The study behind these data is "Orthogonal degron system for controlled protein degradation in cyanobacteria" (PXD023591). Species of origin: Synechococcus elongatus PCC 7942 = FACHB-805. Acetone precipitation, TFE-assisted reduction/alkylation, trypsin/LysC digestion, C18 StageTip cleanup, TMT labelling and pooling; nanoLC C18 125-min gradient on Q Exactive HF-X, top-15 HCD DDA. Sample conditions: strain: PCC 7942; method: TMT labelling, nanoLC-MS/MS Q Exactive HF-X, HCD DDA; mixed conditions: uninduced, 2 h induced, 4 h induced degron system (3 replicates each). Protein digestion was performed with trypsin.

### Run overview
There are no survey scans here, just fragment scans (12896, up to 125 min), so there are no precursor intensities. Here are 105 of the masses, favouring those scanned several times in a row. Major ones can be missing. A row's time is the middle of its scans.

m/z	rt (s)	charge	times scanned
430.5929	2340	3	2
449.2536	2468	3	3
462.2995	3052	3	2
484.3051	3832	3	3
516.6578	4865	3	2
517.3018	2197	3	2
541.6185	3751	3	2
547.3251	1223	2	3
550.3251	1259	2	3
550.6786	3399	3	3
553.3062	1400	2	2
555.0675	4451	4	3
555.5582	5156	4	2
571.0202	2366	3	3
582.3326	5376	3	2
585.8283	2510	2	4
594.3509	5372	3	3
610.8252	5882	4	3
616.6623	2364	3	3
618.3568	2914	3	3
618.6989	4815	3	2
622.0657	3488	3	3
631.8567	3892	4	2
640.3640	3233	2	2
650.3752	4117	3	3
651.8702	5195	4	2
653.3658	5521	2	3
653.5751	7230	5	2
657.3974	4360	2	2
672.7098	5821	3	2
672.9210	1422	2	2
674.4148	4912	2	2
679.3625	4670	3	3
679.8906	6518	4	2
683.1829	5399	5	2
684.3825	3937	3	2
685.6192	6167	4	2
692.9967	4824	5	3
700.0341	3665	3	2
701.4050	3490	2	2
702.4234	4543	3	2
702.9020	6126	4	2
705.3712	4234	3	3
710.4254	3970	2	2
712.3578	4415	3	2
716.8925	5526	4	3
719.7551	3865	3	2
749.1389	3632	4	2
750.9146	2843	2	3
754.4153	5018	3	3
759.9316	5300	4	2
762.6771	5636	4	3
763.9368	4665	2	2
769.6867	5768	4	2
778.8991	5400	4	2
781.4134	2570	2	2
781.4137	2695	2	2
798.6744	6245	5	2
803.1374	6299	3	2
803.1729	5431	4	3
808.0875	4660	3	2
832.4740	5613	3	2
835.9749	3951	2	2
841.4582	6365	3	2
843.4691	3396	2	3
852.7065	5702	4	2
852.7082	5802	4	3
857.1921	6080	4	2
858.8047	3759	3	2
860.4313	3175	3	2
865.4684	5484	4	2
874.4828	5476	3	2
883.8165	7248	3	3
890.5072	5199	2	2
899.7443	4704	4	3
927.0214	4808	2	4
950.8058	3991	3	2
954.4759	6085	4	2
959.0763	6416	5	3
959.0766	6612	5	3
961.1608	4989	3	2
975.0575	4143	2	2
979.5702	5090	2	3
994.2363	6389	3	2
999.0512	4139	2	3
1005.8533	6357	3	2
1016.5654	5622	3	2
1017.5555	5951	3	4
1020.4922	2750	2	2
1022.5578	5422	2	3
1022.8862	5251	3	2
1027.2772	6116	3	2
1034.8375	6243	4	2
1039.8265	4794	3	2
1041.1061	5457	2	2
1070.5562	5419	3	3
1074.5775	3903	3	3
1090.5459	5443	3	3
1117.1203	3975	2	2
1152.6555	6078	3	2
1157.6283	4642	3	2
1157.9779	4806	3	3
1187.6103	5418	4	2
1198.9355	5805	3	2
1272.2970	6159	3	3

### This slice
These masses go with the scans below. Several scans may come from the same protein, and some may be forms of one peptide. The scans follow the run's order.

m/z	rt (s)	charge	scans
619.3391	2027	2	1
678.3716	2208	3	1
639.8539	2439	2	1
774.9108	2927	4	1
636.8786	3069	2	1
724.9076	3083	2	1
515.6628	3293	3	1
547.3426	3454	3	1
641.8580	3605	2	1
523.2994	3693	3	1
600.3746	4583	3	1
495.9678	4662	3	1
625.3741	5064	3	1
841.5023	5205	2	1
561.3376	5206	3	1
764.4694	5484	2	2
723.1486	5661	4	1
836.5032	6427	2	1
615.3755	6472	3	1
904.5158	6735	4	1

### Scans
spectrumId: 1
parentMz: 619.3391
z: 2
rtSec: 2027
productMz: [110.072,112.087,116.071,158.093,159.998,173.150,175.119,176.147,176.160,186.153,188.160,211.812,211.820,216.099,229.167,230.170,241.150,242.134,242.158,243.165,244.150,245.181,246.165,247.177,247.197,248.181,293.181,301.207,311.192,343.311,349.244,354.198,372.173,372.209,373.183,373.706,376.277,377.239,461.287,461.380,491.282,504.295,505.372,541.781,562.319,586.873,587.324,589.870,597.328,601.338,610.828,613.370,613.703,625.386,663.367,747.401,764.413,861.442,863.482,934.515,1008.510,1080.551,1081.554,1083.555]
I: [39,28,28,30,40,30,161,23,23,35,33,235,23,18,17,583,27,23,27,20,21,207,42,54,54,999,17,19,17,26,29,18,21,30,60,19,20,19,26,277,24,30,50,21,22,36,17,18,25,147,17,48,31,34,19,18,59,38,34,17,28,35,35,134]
First choice: (tmt)-FNATTVAER
ID confidence: highly likely
What each peak is: 175.119 -> y1; 747.401 -> y7; 861.442 -> y8; 377.239 -> b1; 491.282 -> b2; 562.319 -> b3; 663.367 -> b4; 764.413 -> b5; 863.482 -> b6; 934.515 -> b7; 158.093 -> y1-NH3; 349.244 -> a1; 610.828 -> p-NH3++; 112.087 -> immonium R-NH3; 230.170 -> cleaved tag

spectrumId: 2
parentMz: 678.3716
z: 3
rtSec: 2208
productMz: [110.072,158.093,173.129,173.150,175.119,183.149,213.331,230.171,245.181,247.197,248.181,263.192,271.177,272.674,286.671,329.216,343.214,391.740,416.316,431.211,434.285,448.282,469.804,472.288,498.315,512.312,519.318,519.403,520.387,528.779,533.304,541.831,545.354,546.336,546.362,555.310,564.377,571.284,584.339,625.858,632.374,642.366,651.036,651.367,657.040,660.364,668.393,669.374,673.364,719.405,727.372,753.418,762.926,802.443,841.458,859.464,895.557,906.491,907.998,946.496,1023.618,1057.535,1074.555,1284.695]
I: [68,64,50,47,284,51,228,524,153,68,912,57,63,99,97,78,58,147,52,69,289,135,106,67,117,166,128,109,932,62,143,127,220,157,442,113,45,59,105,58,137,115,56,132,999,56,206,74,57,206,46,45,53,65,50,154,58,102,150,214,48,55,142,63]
First choice: (tmt)-GRELPIQSGM(ox)SVSASIR
ID confidence: almost certain
What each peak is: 175.119 -> y1; 533.304 -> y5; 632.374 -> y6; 719.405 -> y7; 286.671 -> b3++; 343.214 -> b4++; 391.740 -> b5++; 895.557 -> b6; 448.282 -> b6++; 1023.618 -> b7; 512.312 -> b7++; 584.339 -> b9++; 158.093 -> y1-NH3; 271.177 -> y2-NH3; 802.443 -> y8-CH4SO; 859.464 -> y9-CH4SO; 946.496 -> y10-CH4SO; 1074.555 -> y11-CH4SO; 1284.695 -> y13-CH4SO; 555.310 -> b3-NH3; 668.393 -> b4-NH3; 657.040 -> p-CH4SO+++; 230.171 -> cleaved tag

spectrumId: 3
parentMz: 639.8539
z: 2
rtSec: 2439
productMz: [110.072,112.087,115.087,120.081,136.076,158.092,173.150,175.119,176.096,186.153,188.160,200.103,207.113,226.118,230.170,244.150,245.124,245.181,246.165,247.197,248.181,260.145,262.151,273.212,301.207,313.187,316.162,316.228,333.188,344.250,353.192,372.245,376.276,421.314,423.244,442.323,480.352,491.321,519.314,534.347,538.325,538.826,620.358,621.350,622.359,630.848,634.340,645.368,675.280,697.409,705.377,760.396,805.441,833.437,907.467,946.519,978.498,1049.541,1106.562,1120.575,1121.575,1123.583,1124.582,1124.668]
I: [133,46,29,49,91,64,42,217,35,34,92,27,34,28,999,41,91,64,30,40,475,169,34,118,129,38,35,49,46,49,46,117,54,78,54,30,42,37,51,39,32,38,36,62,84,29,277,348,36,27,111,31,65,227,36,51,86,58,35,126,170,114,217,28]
First choice: (tmt)-AAFDAQIASR
ID confidence: almost certain
What each peak is: 175.119 -> y1; 262.151 -> y2; 333.188 -> y3; 645.368 -> y6; 760.396 -> y7; 907.467 -> y8; 978.498 -> y9; 301.207 -> b1; 372.245 -> b2; 519.314 -> b3; 634.340 -> b4; 705.377 -> b5; 833.437 -> b6; 946.519 -> b7; 158.092 -> y1-NH3; 245.124 -> y2-NH3; 316.162 -> y3-NH3; 273.212 -> a1; 344.250 -> a2; 491.321 -> a3; 805.441 -> a6; 630.848 -> p-H2O++; 313.187 -> int. AQI; 112.087 -> immonium R-NH3; 120.081 -> immonium F; 230.170 -> cleaved tag

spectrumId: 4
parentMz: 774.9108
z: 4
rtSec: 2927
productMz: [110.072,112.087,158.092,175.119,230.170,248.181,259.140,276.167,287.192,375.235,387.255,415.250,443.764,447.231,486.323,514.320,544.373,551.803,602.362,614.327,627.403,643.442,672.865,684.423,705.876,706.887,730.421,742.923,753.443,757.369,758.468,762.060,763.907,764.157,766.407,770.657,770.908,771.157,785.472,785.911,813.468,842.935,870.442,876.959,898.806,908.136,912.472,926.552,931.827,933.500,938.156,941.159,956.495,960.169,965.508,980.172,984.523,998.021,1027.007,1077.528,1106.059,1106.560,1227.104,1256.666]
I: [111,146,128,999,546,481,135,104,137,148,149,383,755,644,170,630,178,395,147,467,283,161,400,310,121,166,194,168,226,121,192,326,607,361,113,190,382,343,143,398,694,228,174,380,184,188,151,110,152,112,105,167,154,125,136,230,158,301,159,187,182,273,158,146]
First choice: (tmt)-GQVLGEITNDRNPELETDRQNLVTR
ID confidence: almost certain
What each peak is: 175.119 -> y1; 276.167 -> y2; 375.235 -> y3; 602.362 -> y5; 730.421 -> y6; 443.764 -> y7++; 551.803 -> y9++; 672.865 -> y11++; 785.911 -> y13++; 842.935 -> y14++; 614.327 -> y15+++; 762.060 -> y19+++; 287.192 -> b1; 415.250 -> b2; 514.320 -> b3; 627.403 -> b4; 684.423 -> b5; 813.468 -> b6; 926.552 -> b7; 1256.666 -> b10; 706.887 -> b11++; 763.907 -> b12++; 876.959 -> b14++; 933.500 -> b15++; 998.021 -> b16++; 1106.059 -> b18++; 870.442 -> b21+++; 908.136 -> b22+++; 941.159 -> b23+++; 158.092 -> y1-NH3; 259.140 -> y2-NH3; 984.523 -> y8-NH3; 912.472 -> y15-NH3++; 1027.007 -> y17-NH3++; 1077.528 -> y18-NH3++; 1227.104 -> y21-NH3++; 387.255 -> a2; 486.323 -> a3; 785.472 -> a6; 770.657 -> p-NH3++++; 112.087 -> immonium R-NH3; 230.170 -> cleaved tag; 770.908 -> p-NH3++++ M+1; 771.157 -> p-NH3++++ M+2; 1106.560 -> b18++ M+1

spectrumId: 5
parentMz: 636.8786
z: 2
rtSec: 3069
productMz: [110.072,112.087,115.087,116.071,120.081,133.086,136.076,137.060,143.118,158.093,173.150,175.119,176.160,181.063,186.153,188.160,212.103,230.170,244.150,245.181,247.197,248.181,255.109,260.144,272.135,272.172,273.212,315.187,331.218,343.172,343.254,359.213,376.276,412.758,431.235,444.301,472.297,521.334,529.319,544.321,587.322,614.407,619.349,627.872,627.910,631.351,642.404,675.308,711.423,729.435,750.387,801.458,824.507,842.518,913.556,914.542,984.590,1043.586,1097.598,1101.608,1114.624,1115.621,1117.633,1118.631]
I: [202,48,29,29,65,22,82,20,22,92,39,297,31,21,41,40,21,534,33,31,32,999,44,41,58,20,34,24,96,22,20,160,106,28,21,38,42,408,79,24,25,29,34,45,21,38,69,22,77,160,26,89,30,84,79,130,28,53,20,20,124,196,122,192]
First choice: (tmt)-ELGLSLAANR
ID confidence: almost certain
What each peak is: 175.119 -> y1; 431.235 -> y4; 544.321 -> y5; 631.351 -> y6; 801.458 -> y8; 914.542 -> y9; 359.213 -> b1; 472.297 -> b2; 529.319 -> b3; 642.404 -> b4; 729.435 -> b5; 842.518 -> b6; 913.556 -> b7; 984.590 -> b8; 158.093 -> y1-NH3; 272.135 -> y2-NH3; 343.172 -> y3-NH3; 711.423 -> b5-H2O; 824.507 -> b6-H2O; 331.218 -> a1; 444.301 -> a2; 614.407 -> a4; 627.872 -> p-H2O++; 112.087 -> immonium R-NH3; 230.170 -> cleaved tag

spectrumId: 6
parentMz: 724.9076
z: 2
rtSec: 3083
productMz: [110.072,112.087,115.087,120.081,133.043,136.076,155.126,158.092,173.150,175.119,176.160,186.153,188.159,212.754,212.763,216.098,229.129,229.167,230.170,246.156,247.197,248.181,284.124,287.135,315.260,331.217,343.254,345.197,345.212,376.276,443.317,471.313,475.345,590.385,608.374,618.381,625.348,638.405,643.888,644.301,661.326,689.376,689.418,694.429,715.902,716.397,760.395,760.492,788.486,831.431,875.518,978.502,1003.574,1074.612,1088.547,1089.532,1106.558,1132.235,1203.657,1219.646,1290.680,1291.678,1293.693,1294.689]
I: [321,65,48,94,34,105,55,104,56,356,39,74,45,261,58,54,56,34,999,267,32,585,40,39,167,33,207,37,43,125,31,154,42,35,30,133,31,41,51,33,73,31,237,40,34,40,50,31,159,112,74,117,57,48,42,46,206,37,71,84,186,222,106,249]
First choice: (tmt)-LQFAVSQAEAR
ID confidence: almost certain
What each peak is: 175.119 -> y1; 246.156 -> y2; 661.326 -> y6; 760.395 -> y7; 831.431 -> y8; 978.502 -> y9; 1106.558 -> y10; 343.254 -> b1; 471.313 -> b2; 618.381 -> b3; 689.418 -> b4; 788.486 -> b5; 875.518 -> b6; 1003.574 -> b7; 1074.612 -> b8; 1203.657 -> b9; 158.092 -> y1-NH3; 229.129 -> y2-NH3; 644.301 -> y6-NH3; 1088.547 -> y10-H2O; 1089.532 -> y10-NH3; 315.260 -> a1; 443.317 -> a2; 590.385 -> a3; 760.492 -> a5; 715.902 -> p-H2O++; 716.397 -> p-NH3++; 216.098 -> int. SQ; 287.135 -> int. SQA; 112.087 -> immonium R-NH3; 120.081 -> immonium F; 230.170 -> cleaved tag

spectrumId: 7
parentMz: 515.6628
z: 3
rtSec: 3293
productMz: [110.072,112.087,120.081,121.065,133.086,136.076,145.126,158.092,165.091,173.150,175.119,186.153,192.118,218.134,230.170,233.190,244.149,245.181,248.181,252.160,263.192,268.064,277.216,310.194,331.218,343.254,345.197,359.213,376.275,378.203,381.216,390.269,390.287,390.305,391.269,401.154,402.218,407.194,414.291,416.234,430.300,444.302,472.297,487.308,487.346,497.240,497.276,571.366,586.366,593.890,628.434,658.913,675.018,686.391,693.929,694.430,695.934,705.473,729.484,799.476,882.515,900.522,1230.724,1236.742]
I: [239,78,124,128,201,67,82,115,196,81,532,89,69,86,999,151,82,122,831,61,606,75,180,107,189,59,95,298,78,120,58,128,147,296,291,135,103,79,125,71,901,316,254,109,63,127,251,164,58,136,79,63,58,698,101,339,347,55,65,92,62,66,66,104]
First choice: (tmt)-ELVDLTLK(tmt)R
ID confidence: almost certain
What each peak is: 175.119 -> y1; 430.300 -> y5++; 593.890 -> y8++; 359.213 -> b1; 472.297 -> b2; 571.366 -> b3; 686.391 -> b4; 799.476 -> b5; 900.522 -> b6; 158.092 -> y1-NH3; 628.434 -> y3-NH3; 729.484 -> y4-NH3; 882.515 -> b6-H2O; 331.218 -> a1; 444.302 -> a2; 112.087 -> immonium R-NH3; 230.170 -> cleaved tag

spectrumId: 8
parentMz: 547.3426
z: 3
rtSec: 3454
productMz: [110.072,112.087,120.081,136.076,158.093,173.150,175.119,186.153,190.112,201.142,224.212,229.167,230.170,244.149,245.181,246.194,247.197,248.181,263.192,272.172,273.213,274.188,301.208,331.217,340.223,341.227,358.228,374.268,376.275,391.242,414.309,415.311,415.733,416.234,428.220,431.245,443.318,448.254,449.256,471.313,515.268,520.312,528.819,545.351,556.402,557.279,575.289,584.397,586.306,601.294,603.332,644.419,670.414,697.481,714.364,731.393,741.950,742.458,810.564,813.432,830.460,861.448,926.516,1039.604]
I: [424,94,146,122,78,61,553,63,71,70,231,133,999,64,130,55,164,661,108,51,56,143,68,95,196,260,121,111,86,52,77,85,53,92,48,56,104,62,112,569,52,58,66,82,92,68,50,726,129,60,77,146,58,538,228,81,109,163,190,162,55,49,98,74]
First choice: (tmt)-AGLILLVQASNRR
ID confidence: almost certain
What each peak is: 175.119 -> y1; 331.217 -> y2; 603.332 -> y5; 731.393 -> y6; 830.460 -> y7; 415.733 -> y7++; 528.819 -> y9++; 670.414 -> y12++; 301.208 -> b1; 358.228 -> b2; 471.313 -> b3; 584.397 -> b4; 697.481 -> b5; 810.564 -> b6; 158.093 -> y1-NH3; 515.268 -> y4-NH3; 586.306 -> y5-NH3; 714.364 -> y6-NH3; 813.432 -> y7-NH3; 926.516 -> y8-NH3; 1039.604 -> y9-NH3; 273.213 -> a1; 443.318 -> a3; 556.402 -> a4; 112.087 -> immonium R-NH3; 230.170 -> cleaved tag

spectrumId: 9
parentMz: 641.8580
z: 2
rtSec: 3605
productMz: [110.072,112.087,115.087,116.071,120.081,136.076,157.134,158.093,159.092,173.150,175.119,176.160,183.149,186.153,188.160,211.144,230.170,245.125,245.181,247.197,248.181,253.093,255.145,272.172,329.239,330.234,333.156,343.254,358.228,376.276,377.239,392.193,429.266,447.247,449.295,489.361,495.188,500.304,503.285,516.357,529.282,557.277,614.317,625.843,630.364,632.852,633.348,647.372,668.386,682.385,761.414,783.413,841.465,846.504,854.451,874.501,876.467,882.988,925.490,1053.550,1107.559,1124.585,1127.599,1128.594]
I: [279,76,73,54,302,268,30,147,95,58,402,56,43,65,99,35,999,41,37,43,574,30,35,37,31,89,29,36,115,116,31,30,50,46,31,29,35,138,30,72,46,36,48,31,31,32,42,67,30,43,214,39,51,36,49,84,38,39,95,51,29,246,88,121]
First choice: (tmt)-QAAFNLFSR
ID confidence: almost certain
What each peak is: 175.119 -> y1; 783.413 -> y6; 854.451 -> y7; 925.490 -> y8; 358.228 -> b1; 429.266 -> b2; 500.304 -> b3; 647.372 -> b4; 761.414 -> b5; 874.501 -> b6; 158.093 -> y1-NH3; 245.125 -> y2-NH3; 392.193 -> y3-NH3; 330.234 -> a1; 846.504 -> a6; 632.852 -> p-H2O++; 633.348 -> p-NH3++; 333.156 -> int. AFN; 112.087 -> immonium R-NH3; 120.081 -> immonium F; 230.170 -> cleaved tag

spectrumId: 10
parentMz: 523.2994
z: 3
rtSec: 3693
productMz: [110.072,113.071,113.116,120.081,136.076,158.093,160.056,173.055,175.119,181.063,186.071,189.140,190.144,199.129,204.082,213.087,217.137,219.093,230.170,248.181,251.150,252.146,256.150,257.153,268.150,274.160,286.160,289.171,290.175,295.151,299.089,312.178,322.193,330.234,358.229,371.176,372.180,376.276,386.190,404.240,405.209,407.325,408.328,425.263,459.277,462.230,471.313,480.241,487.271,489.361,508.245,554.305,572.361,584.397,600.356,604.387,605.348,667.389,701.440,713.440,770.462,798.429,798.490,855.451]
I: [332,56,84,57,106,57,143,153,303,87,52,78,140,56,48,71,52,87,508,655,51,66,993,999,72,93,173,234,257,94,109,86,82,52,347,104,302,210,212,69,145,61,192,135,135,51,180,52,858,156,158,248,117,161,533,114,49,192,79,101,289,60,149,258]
First choice: (tmt)-QELIGMIELHR
ID confidence: almost certain
What each peak is: 175.119 -> y1; 312.178 -> y2; 425.263 -> y3; 554.305 -> y4; 667.389 -> y5; 798.429 -> y6; 855.451 -> y7; 358.229 -> b1; 487.271 -> b2; 600.356 -> b3; 713.440 -> b4; 770.462 -> b5; 158.093 -> y1-NH3; 295.151 -> y2-NH3; 330.234 -> a1; 459.277 -> a2; 572.361 -> a3; 110.072 -> immonium H; 230.170 -> cleaved tag

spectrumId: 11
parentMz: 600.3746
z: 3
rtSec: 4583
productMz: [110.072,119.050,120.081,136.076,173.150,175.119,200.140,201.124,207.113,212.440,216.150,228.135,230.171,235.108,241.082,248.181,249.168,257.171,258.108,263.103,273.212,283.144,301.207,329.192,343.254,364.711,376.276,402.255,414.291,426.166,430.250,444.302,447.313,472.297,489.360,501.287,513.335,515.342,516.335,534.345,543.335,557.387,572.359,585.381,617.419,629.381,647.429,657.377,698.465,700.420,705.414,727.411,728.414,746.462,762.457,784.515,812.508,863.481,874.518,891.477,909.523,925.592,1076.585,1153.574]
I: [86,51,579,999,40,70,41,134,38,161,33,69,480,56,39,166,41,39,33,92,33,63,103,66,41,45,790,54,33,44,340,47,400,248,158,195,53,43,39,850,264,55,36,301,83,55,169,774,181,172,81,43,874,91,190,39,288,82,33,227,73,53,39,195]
First choice: (tmt)-LEIINIQEQIK(tmt)
ID confidence: almost certain
What each peak is: 376.276 -> y1; 489.360 -> y2; 617.419 -> y3; 746.462 -> y4; 874.518 -> y5; 343.254 -> b1; 472.297 -> b2; 585.381 -> b3; 698.465 -> b4; 812.508 -> b5; 925.592 -> b6; 444.302 -> a2; 557.387 -> a3; 784.515 -> a5; 230.171 -> cleaved tag
Likely co-fragmented peptide: (tmt)-AEINAYFDISAK(tmt) (3+), giving 430.250 -> b2; 447.313 -> y2; 534.345 -> y3; 543.335 -> b3; 647.429 -> y4; 657.377 -> b4; 728.414 -> b5; 762.457 -> y5; 891.477 -> b6; 909.523 -> y6; 1153.574 -> b8

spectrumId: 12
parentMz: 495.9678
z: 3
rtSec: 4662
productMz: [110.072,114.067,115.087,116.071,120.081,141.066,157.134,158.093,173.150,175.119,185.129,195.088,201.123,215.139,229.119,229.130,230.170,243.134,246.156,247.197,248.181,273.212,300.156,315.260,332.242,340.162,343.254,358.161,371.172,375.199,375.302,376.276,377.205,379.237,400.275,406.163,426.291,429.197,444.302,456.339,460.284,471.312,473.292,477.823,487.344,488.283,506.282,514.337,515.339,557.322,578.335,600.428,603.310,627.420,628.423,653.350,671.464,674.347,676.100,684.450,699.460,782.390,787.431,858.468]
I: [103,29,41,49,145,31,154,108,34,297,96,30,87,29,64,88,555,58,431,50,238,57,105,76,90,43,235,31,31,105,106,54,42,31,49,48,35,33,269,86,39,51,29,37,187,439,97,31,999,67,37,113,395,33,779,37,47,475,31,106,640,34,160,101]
First choice: (tmt)-LTAIALADLEAR
ID confidence: almost certain
What each peak is: 175.119 -> y1; 246.156 -> y2; 375.199 -> y3; 488.283 -> y4; 603.310 -> y5; 674.347 -> y6; 787.431 -> y7; 858.468 -> y8; 343.254 -> b1; 444.302 -> b2; 515.339 -> b3; 628.423 -> b4; 699.460 -> b5; 158.093 -> y1-NH3; 229.130 -> y2-NH3; 426.291 -> b2-H2O; 315.260 -> a1; 487.344 -> a3; 600.428 -> a4; 671.464 -> a5; 157.134 -> int. AI-CO; 185.129 -> int. AI; 201.123 -> int. DL-CO; 215.139 -> int. LE-CO; 229.119 -> int. DL; 243.134 -> int. LE; 300.156 -> int. LAD; 358.161 -> int. DLE; 429.197 -> int. ADLE; 230.170 -> cleaved tag

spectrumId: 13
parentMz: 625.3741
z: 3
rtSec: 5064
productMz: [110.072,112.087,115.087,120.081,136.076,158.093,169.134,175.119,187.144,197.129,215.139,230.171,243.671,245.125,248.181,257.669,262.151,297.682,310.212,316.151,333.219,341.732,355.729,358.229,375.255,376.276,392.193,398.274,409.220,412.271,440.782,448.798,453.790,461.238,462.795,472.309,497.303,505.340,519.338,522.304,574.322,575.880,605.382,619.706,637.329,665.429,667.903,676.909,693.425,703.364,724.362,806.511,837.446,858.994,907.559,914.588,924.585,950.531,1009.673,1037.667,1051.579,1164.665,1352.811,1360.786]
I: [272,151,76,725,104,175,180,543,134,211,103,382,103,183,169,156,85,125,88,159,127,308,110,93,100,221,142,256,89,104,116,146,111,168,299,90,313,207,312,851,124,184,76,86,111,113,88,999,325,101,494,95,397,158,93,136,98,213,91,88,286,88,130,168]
First choice: (tmt)-QRPVITLLSDLFSR
ID confidence: almost certain
What each peak is: 175.119 -> y1; 262.151 -> y2; 409.220 -> y3; 522.304 -> y4; 637.329 -> y5; 724.362 -> y6; 837.446 -> y7; 950.531 -> y8; 1051.579 -> y9; 1164.665 -> y10; 1360.786 -> y12; 358.229 -> b1; 257.669 -> b2++; 355.729 -> b4++; 412.271 -> b5++; 924.585 -> b6; 462.795 -> b6++; 1037.667 -> b7; 519.338 -> b7++; 575.880 -> b8++; 1352.811 -> b10; 676.909 -> b10++; 158.093 -> y1-NH3; 245.125 -> y2-NH3; 392.193 -> y3-NH3; 574.322 -> y10-NH3++; 497.303 -> b2-NH3; 297.682 -> b3-NH3++; 693.425 -> b4-NH3; 806.511 -> b5-NH3; 907.559 -> b6-NH3; 453.790 -> b6-H2O++; 667.903 -> b10-H2O++; 1009.673 -> a7; 169.134 -> int. PV-CO; 187.144 -> int. IT-CO; 197.129 -> int. PV; 215.139 -> int. IT; 310.212 -> int. PVI; 316.151 -> int. LSD; 112.087 -> immonium R-NH3; 120.081 -> immonium F; 230.171 -> cleaved tag

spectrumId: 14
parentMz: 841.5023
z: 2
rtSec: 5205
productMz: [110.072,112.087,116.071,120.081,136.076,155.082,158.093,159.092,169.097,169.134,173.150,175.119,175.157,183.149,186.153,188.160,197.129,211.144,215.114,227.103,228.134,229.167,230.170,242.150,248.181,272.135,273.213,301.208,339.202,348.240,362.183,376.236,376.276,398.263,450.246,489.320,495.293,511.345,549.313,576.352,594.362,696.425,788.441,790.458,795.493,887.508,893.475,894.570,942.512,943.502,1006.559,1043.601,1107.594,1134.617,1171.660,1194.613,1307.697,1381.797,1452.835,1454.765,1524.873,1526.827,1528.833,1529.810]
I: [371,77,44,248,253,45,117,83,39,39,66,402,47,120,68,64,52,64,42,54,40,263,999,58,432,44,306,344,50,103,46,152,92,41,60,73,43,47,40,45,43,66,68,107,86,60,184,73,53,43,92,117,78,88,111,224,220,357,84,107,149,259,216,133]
First choice: (tmt)-APIQGVVWSIINR
ID confidence: almost certain
What each peak is: 175.119 -> y1; 788.441 -> y6; 887.508 -> y7; 1043.601 -> y9; 1171.660 -> y10; 1381.797 -> y12; 301.208 -> b1; 398.263 -> b2; 511.345 -> b3; 696.425 -> b5; 795.493 -> b6; 894.570 -> b7; 158.093 -> y1-NH3; 272.135 -> y2-NH3; 273.213 -> a1; 339.202 -> int. PIQ; 495.293 -> int. PIQGV; 594.362 -> int. PIQGVV; 112.087 -> immonium R-NH3; 159.092 -> immonium W; 230.170 -> cleaved tag

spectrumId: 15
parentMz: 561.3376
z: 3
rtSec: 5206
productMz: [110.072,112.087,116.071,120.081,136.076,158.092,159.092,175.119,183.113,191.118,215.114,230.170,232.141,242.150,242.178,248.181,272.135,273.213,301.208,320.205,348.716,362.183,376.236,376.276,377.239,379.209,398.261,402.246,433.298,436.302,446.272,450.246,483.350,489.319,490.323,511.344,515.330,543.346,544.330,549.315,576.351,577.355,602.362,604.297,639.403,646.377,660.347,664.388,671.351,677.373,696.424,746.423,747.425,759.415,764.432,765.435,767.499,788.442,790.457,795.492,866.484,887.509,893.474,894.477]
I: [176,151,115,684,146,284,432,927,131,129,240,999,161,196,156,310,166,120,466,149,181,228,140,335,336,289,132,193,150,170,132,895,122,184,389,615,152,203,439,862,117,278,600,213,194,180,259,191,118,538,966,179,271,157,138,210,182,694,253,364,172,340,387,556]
The same neutral mass as scan 14, at another charge and at about the same time. Recurring here: scan 14's b1, b2, b3, b5, b6, y1, y6 and y7.
First choice: (tmt)-APIQGVVWSIINR
ID confidence: almost certain
What each peak is: 175.119 -> y1; 402.246 -> y3; 515.330 -> y4; 602.362 -> y5; 788.442 -> y6; 887.509 -> y7; 301.208 -> b1; 398.261 -> b2; 511.344 -> b3; 639.403 -> b4; 696.424 -> b5; 795.492 -> b6; 158.092 -> y1-NH3; 272.135 -> y2-NH3; 273.213 -> a1; 483.350 -> a3; 767.499 -> a6; 112.087 -> immonium R-NH3; 159.092 -> immonium W; 230.170 -> cleaved tag

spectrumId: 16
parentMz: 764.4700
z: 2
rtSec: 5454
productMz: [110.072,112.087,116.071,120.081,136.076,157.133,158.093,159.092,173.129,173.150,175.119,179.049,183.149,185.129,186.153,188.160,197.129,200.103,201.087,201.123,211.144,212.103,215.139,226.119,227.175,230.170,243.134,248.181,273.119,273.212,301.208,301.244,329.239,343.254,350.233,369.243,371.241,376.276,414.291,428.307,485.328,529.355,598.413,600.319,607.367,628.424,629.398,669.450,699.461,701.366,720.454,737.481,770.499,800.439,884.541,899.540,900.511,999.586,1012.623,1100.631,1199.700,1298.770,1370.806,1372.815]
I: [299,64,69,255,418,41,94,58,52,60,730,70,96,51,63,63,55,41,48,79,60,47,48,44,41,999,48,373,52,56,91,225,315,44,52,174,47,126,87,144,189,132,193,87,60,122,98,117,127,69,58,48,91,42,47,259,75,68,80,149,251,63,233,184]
First choice: (tmt)-VVTVAAELLLDR
ID confidence: almost certain
What each peak is: 175.119 -> y1; 629.398 -> y5; 900.511 -> y8; 999.586 -> y9; 1100.631 -> y10; 1199.700 -> y11; 329.239 -> b1; 428.307 -> b2; 529.355 -> b3; 628.424 -> b4; 699.461 -> b5; 770.499 -> b6; 899.540 -> b7; 1012.623 -> b8; 158.093 -> y1-NH3; 273.119 -> y2-NH3; 301.244 -> a1; 112.087 -> immonium R-NH3; 230.170 -> cleaved tag
Likely co-fragmented peptide: (tmt)-AIAIAQSLEAELDLPRPVR (3+), giving 371.241 -> y3; 414.291 -> b2; 485.328 -> b3; 598.413 -> b4; 669.450 -> b5; 737.481 -> y6; 884.541 -> b7

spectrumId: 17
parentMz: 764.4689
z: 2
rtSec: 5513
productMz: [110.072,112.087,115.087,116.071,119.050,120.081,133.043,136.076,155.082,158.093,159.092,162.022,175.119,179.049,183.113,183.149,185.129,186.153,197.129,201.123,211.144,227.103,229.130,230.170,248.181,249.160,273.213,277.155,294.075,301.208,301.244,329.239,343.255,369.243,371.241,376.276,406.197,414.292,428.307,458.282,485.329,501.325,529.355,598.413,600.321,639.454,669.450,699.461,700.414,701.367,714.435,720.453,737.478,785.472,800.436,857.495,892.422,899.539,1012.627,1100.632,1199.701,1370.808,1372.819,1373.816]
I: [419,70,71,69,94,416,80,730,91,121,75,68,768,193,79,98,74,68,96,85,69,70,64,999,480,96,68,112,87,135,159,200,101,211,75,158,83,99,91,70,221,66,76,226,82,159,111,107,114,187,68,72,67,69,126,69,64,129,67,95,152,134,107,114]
The same precursor as scan 16. The peaks in common include scan 16's b2, b3, b5, b7, b8, y1, y10 and y11.
First choice: (tmt)-VVTVAAELLLDR
ID confidence: almost certain
What each peak is: 175.119 -> y1; 1100.632 -> y10; 1199.701 -> y11; 329.239 -> b1; 428.307 -> b2; 529.355 -> b3; 699.461 -> b5; 899.539 -> b7; 1012.627 -> b8; 158.093 -> y1-NH3; 301.244 -> a1; 112.087 -> immonium R-NH3; 230.170 -> cleaved tag

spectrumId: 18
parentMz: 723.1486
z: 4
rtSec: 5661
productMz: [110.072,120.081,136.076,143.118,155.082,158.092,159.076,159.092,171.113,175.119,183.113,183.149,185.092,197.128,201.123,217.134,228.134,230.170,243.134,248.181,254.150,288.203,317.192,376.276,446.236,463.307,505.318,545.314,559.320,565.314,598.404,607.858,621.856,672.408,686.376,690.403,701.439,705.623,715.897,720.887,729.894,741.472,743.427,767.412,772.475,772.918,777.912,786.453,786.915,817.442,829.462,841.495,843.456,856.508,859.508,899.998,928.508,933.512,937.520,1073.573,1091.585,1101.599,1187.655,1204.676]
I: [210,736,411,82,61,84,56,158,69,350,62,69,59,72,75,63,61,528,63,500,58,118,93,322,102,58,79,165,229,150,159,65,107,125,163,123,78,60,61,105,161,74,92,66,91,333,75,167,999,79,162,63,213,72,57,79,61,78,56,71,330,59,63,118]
First choice: (tmt)-SIDSPRPFIESNILGTFNLLEAAR
ID confidence: almost certain
What each peak is: 175.119 -> y1; 317.192 -> y3; 446.236 -> y4; 559.320 -> y5; 672.408 -> y6; 786.453 -> y7; 933.512 -> y8; 1091.585 -> y10; 1204.676 -> y11; 545.314 -> b3; 565.314 -> b8++; 621.856 -> b9++; 686.376 -> b10++; 729.894 -> b11++; 786.915 -> b12++; 843.456 -> b13++; 899.998 -> b14++; 928.508 -> b15++; 158.092 -> y1-NH3; 1073.573 -> y10-H2O; 720.887 -> b11-H2O++; 777.912 -> b12-H2O++; 143.118 -> int. LG-CO; 159.076 -> int. GT; 171.113 -> int. LG; 185.092 -> int. SP; 228.134 -> int. NI; 243.134 -> int. IE; 120.081 -> immonium F; 230.170 -> cleaved tag

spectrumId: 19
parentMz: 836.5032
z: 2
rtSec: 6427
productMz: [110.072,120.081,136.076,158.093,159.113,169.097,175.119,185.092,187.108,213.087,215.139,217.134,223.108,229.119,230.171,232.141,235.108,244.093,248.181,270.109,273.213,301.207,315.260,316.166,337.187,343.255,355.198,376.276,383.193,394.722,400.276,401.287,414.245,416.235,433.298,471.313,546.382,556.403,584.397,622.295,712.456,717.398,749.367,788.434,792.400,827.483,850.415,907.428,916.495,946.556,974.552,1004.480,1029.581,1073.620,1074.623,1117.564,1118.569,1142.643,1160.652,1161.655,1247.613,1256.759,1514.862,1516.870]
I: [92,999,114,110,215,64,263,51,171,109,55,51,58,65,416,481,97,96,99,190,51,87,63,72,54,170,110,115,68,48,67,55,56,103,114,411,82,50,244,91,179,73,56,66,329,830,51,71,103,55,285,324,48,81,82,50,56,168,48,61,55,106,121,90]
First choice: (tmt)-ADSTLAQLLEILR
ID confidence: highly likely
What each peak is: 175.119 -> y1; 401.287 -> y3; 1256.759 -> y11; 301.207 -> b1; 416.235 -> b2; 717.398 -> b5; 788.434 -> b6; 916.495 -> b7; 1029.581 -> b8; 158.093 -> y1-NH3; 273.213 -> a1; 827.483 -> p-H2O++; 230.171 -> cleaved tag

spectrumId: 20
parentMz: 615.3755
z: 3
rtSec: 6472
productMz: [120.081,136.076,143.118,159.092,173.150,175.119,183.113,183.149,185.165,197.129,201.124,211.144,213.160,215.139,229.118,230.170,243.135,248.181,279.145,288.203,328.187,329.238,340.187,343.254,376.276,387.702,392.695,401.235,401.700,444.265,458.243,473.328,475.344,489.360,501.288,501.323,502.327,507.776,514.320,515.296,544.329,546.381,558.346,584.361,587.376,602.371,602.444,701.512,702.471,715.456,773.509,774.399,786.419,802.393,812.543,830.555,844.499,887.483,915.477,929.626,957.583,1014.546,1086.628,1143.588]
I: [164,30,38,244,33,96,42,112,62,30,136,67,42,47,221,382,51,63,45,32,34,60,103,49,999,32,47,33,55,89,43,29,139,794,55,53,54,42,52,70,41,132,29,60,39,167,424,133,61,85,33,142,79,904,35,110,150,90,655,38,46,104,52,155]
First choice: (tmt)-VDGDWLVEVLIK(tmt)
ID confidence: highly likely
What each peak is: 376.276 -> y1; 489.360 -> y2; 602.444 -> y3; 701.512 -> y4; 830.555 -> y5; 929.626 -> y6; 329.238 -> b1; 444.265 -> b2; 501.288 -> b3; 802.393 -> b5; 915.477 -> b6; 1014.546 -> b7; 1143.588 -> b8; 812.543 -> y5-H2O; 774.399 -> a5; 887.483 -> a6; 185.165 -> int. LV-CO; 201.124 -> int. VE-CO; 213.160 -> int. LV; 229.118 -> int. VE; 328.187 -> int. VEV; 159.092 -> immonium W; 230.170 -> cleaved tag

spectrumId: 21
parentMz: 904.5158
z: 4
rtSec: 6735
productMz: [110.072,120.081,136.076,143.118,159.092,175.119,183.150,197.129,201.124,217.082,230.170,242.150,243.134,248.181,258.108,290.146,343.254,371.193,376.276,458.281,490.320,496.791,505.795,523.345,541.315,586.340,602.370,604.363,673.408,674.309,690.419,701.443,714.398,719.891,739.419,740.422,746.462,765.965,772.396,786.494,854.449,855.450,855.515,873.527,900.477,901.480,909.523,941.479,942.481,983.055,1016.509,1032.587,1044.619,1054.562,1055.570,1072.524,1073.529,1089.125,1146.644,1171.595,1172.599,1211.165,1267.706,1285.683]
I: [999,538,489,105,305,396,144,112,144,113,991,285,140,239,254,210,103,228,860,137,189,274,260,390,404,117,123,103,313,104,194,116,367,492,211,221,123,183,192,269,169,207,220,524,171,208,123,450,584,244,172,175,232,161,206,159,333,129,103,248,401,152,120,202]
First choice: (tmt)-ASLTALSHALEDLVFATDEK(tmt)PLLIASFQR
ID confidence: almost certain
What each peak is: 175.119 -> y1; 1044.619 -> y9; 701.443 -> y10++; 765.965 -> y11++; 909.523 -> y14++; 983.055 -> y15++; 1032.587 -> y16++; 1089.125 -> y17++; 1146.644 -> y18++; 1211.165 -> y19++; 1267.706 -> y20++; 602.370 -> b4; 673.408 -> b5; 786.494 -> b6; 873.527 -> b7; 505.795 -> b8++; 541.315 -> b9++; 719.891 -> b12++; 855.515 -> b7-H2O; 496.791 -> b8-H2O++; 110.072 -> immonium H; 120.081 -> immonium F; 230.170 -> cleaved tag
Likely co-fragmented peptide: (tmt)-LDQQWNGVLQELISDSEFK(tmt) (3+), giving 376.276 -> y1; 458.281 -> b2; 523.345 -> y2; 586.340 -> b3; 714.398 -> b4; 739.419 -> y4; 854.449 -> y5; 900.477 -> b5; 941.479 -> y6; 1054.562 -> y7

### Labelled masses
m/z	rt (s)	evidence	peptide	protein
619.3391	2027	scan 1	(tmt)-FNATTVAER	Hemolysin secretion protein-like (Q31LY5)
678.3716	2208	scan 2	(tmt)-GRELPIQSGM(ox)SVSASIR	Hemolysin secretion protein-like (Q31LY5)
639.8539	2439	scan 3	(tmt)-AAFDAQIASR	Multidrug resistance protein MdtA-like alpha-helical hairpin domain-containing protein (Q31L87)
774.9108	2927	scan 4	(tmt)-GQVLGEITNDRNPELETDRQNLVTR	Multidrug resistance protein MdtA-like alpha-helical hairpin domain-containing protein (Q31L87)
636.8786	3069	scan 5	(tmt)-ELGLSLAANR	histidine kinase (Q31KV7)
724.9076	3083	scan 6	(tmt)-LQFAVSQAEAR	Hemolysin secretion protein-like (Q31LY5)
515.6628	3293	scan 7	(tmt)-ELVDLTLK(tmt)R	Multidrug resistance protein MdtA-like alpha-helical hairpin domain-containing protein (Q31L87)
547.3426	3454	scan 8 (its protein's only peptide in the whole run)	(tmt)-AGLILLVQASNRR	DUF3352 domain-containing protein (Q31QF0) (rests on one peptide)
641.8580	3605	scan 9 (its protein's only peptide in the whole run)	(tmt)-QAAFNLFSR	Ycf51-like protein (Q31MA3) (rests on one peptide)
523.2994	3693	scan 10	(tmt)-QELIGMIELHR	histidine kinase (Q31KV7)
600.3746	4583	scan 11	(tmt)-LEIINIQEQIK(tmt)	Multidrug resistance protein MdtA-like alpha-helical hairpin domain-containing protein (Q31L87)
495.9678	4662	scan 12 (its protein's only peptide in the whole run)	(tmt)-LTAIALADLEAR	DUF3086 domain-containing protein (Q31RA7) (rests on one peptide)
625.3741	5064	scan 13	(tmt)-QRPVITLLSDLFSR	Hemolysin secretion protein-like (Q31LY5)
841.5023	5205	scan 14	(tmt)-APIQGVVWSIINR	Multidrug resistance protein MdtA-like alpha-helical hairpin domain-containing protein (Q31L87)
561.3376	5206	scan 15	(tmt)-APIQGVVWSIINR	Multidrug resistance protein MdtA-like alpha-helical hairpin domain-containing protein (Q31L87)
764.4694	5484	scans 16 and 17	(tmt)-VVTVAAELLLDR	histidine kinase (Q31KV7)
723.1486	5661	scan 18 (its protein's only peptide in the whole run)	(tmt)-SIDSPRPFIESNILGTFNLLEAAR	dTDP-glucose 4,6-dehydratase (Q31LD9) (rests on one peptide)
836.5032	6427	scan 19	(tmt)-ADSTLAQLLEILR	histidine kinase (Q31KV7)
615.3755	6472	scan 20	(tmt)-VDGDWLVEVLIK(tmt)	histidine kinase (Q31KV7)
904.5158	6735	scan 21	(tmt)-ASLTALSHALEDLVFATDEK(tmt)PLLIASFQR	histidine kinase (Q31KV7)

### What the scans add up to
- Scans 1, 2, 6 and 13: 4 peptides of Hemolysin secretion protein-like (Synpcc7942_1904, Q31LY5). These scans cover residues 107-115, 240-250, 400-416 and 419-432 of its 441 residues.
- Scans 3, 4, 7, 11, 14 and 15: 5 peptides of Multidrug resistance protein MdtA-like alpha-helical hairpin domain-containing protein (Synpcc7942_2152, Q31L87). These scans cover residues 88-112, 121-130, 250-258, 270-280 and 289-301 of its 419 residues.
- Scans 5, 10, 16, 17, 19, 20 and 21: 6 peptides of histidine kinase (Synpcc7942_2282, Q31KV7). These scans cover residues 2-14, 30-58, 155-166, 254-263, 348-358 and 513-524 of its 637 residues.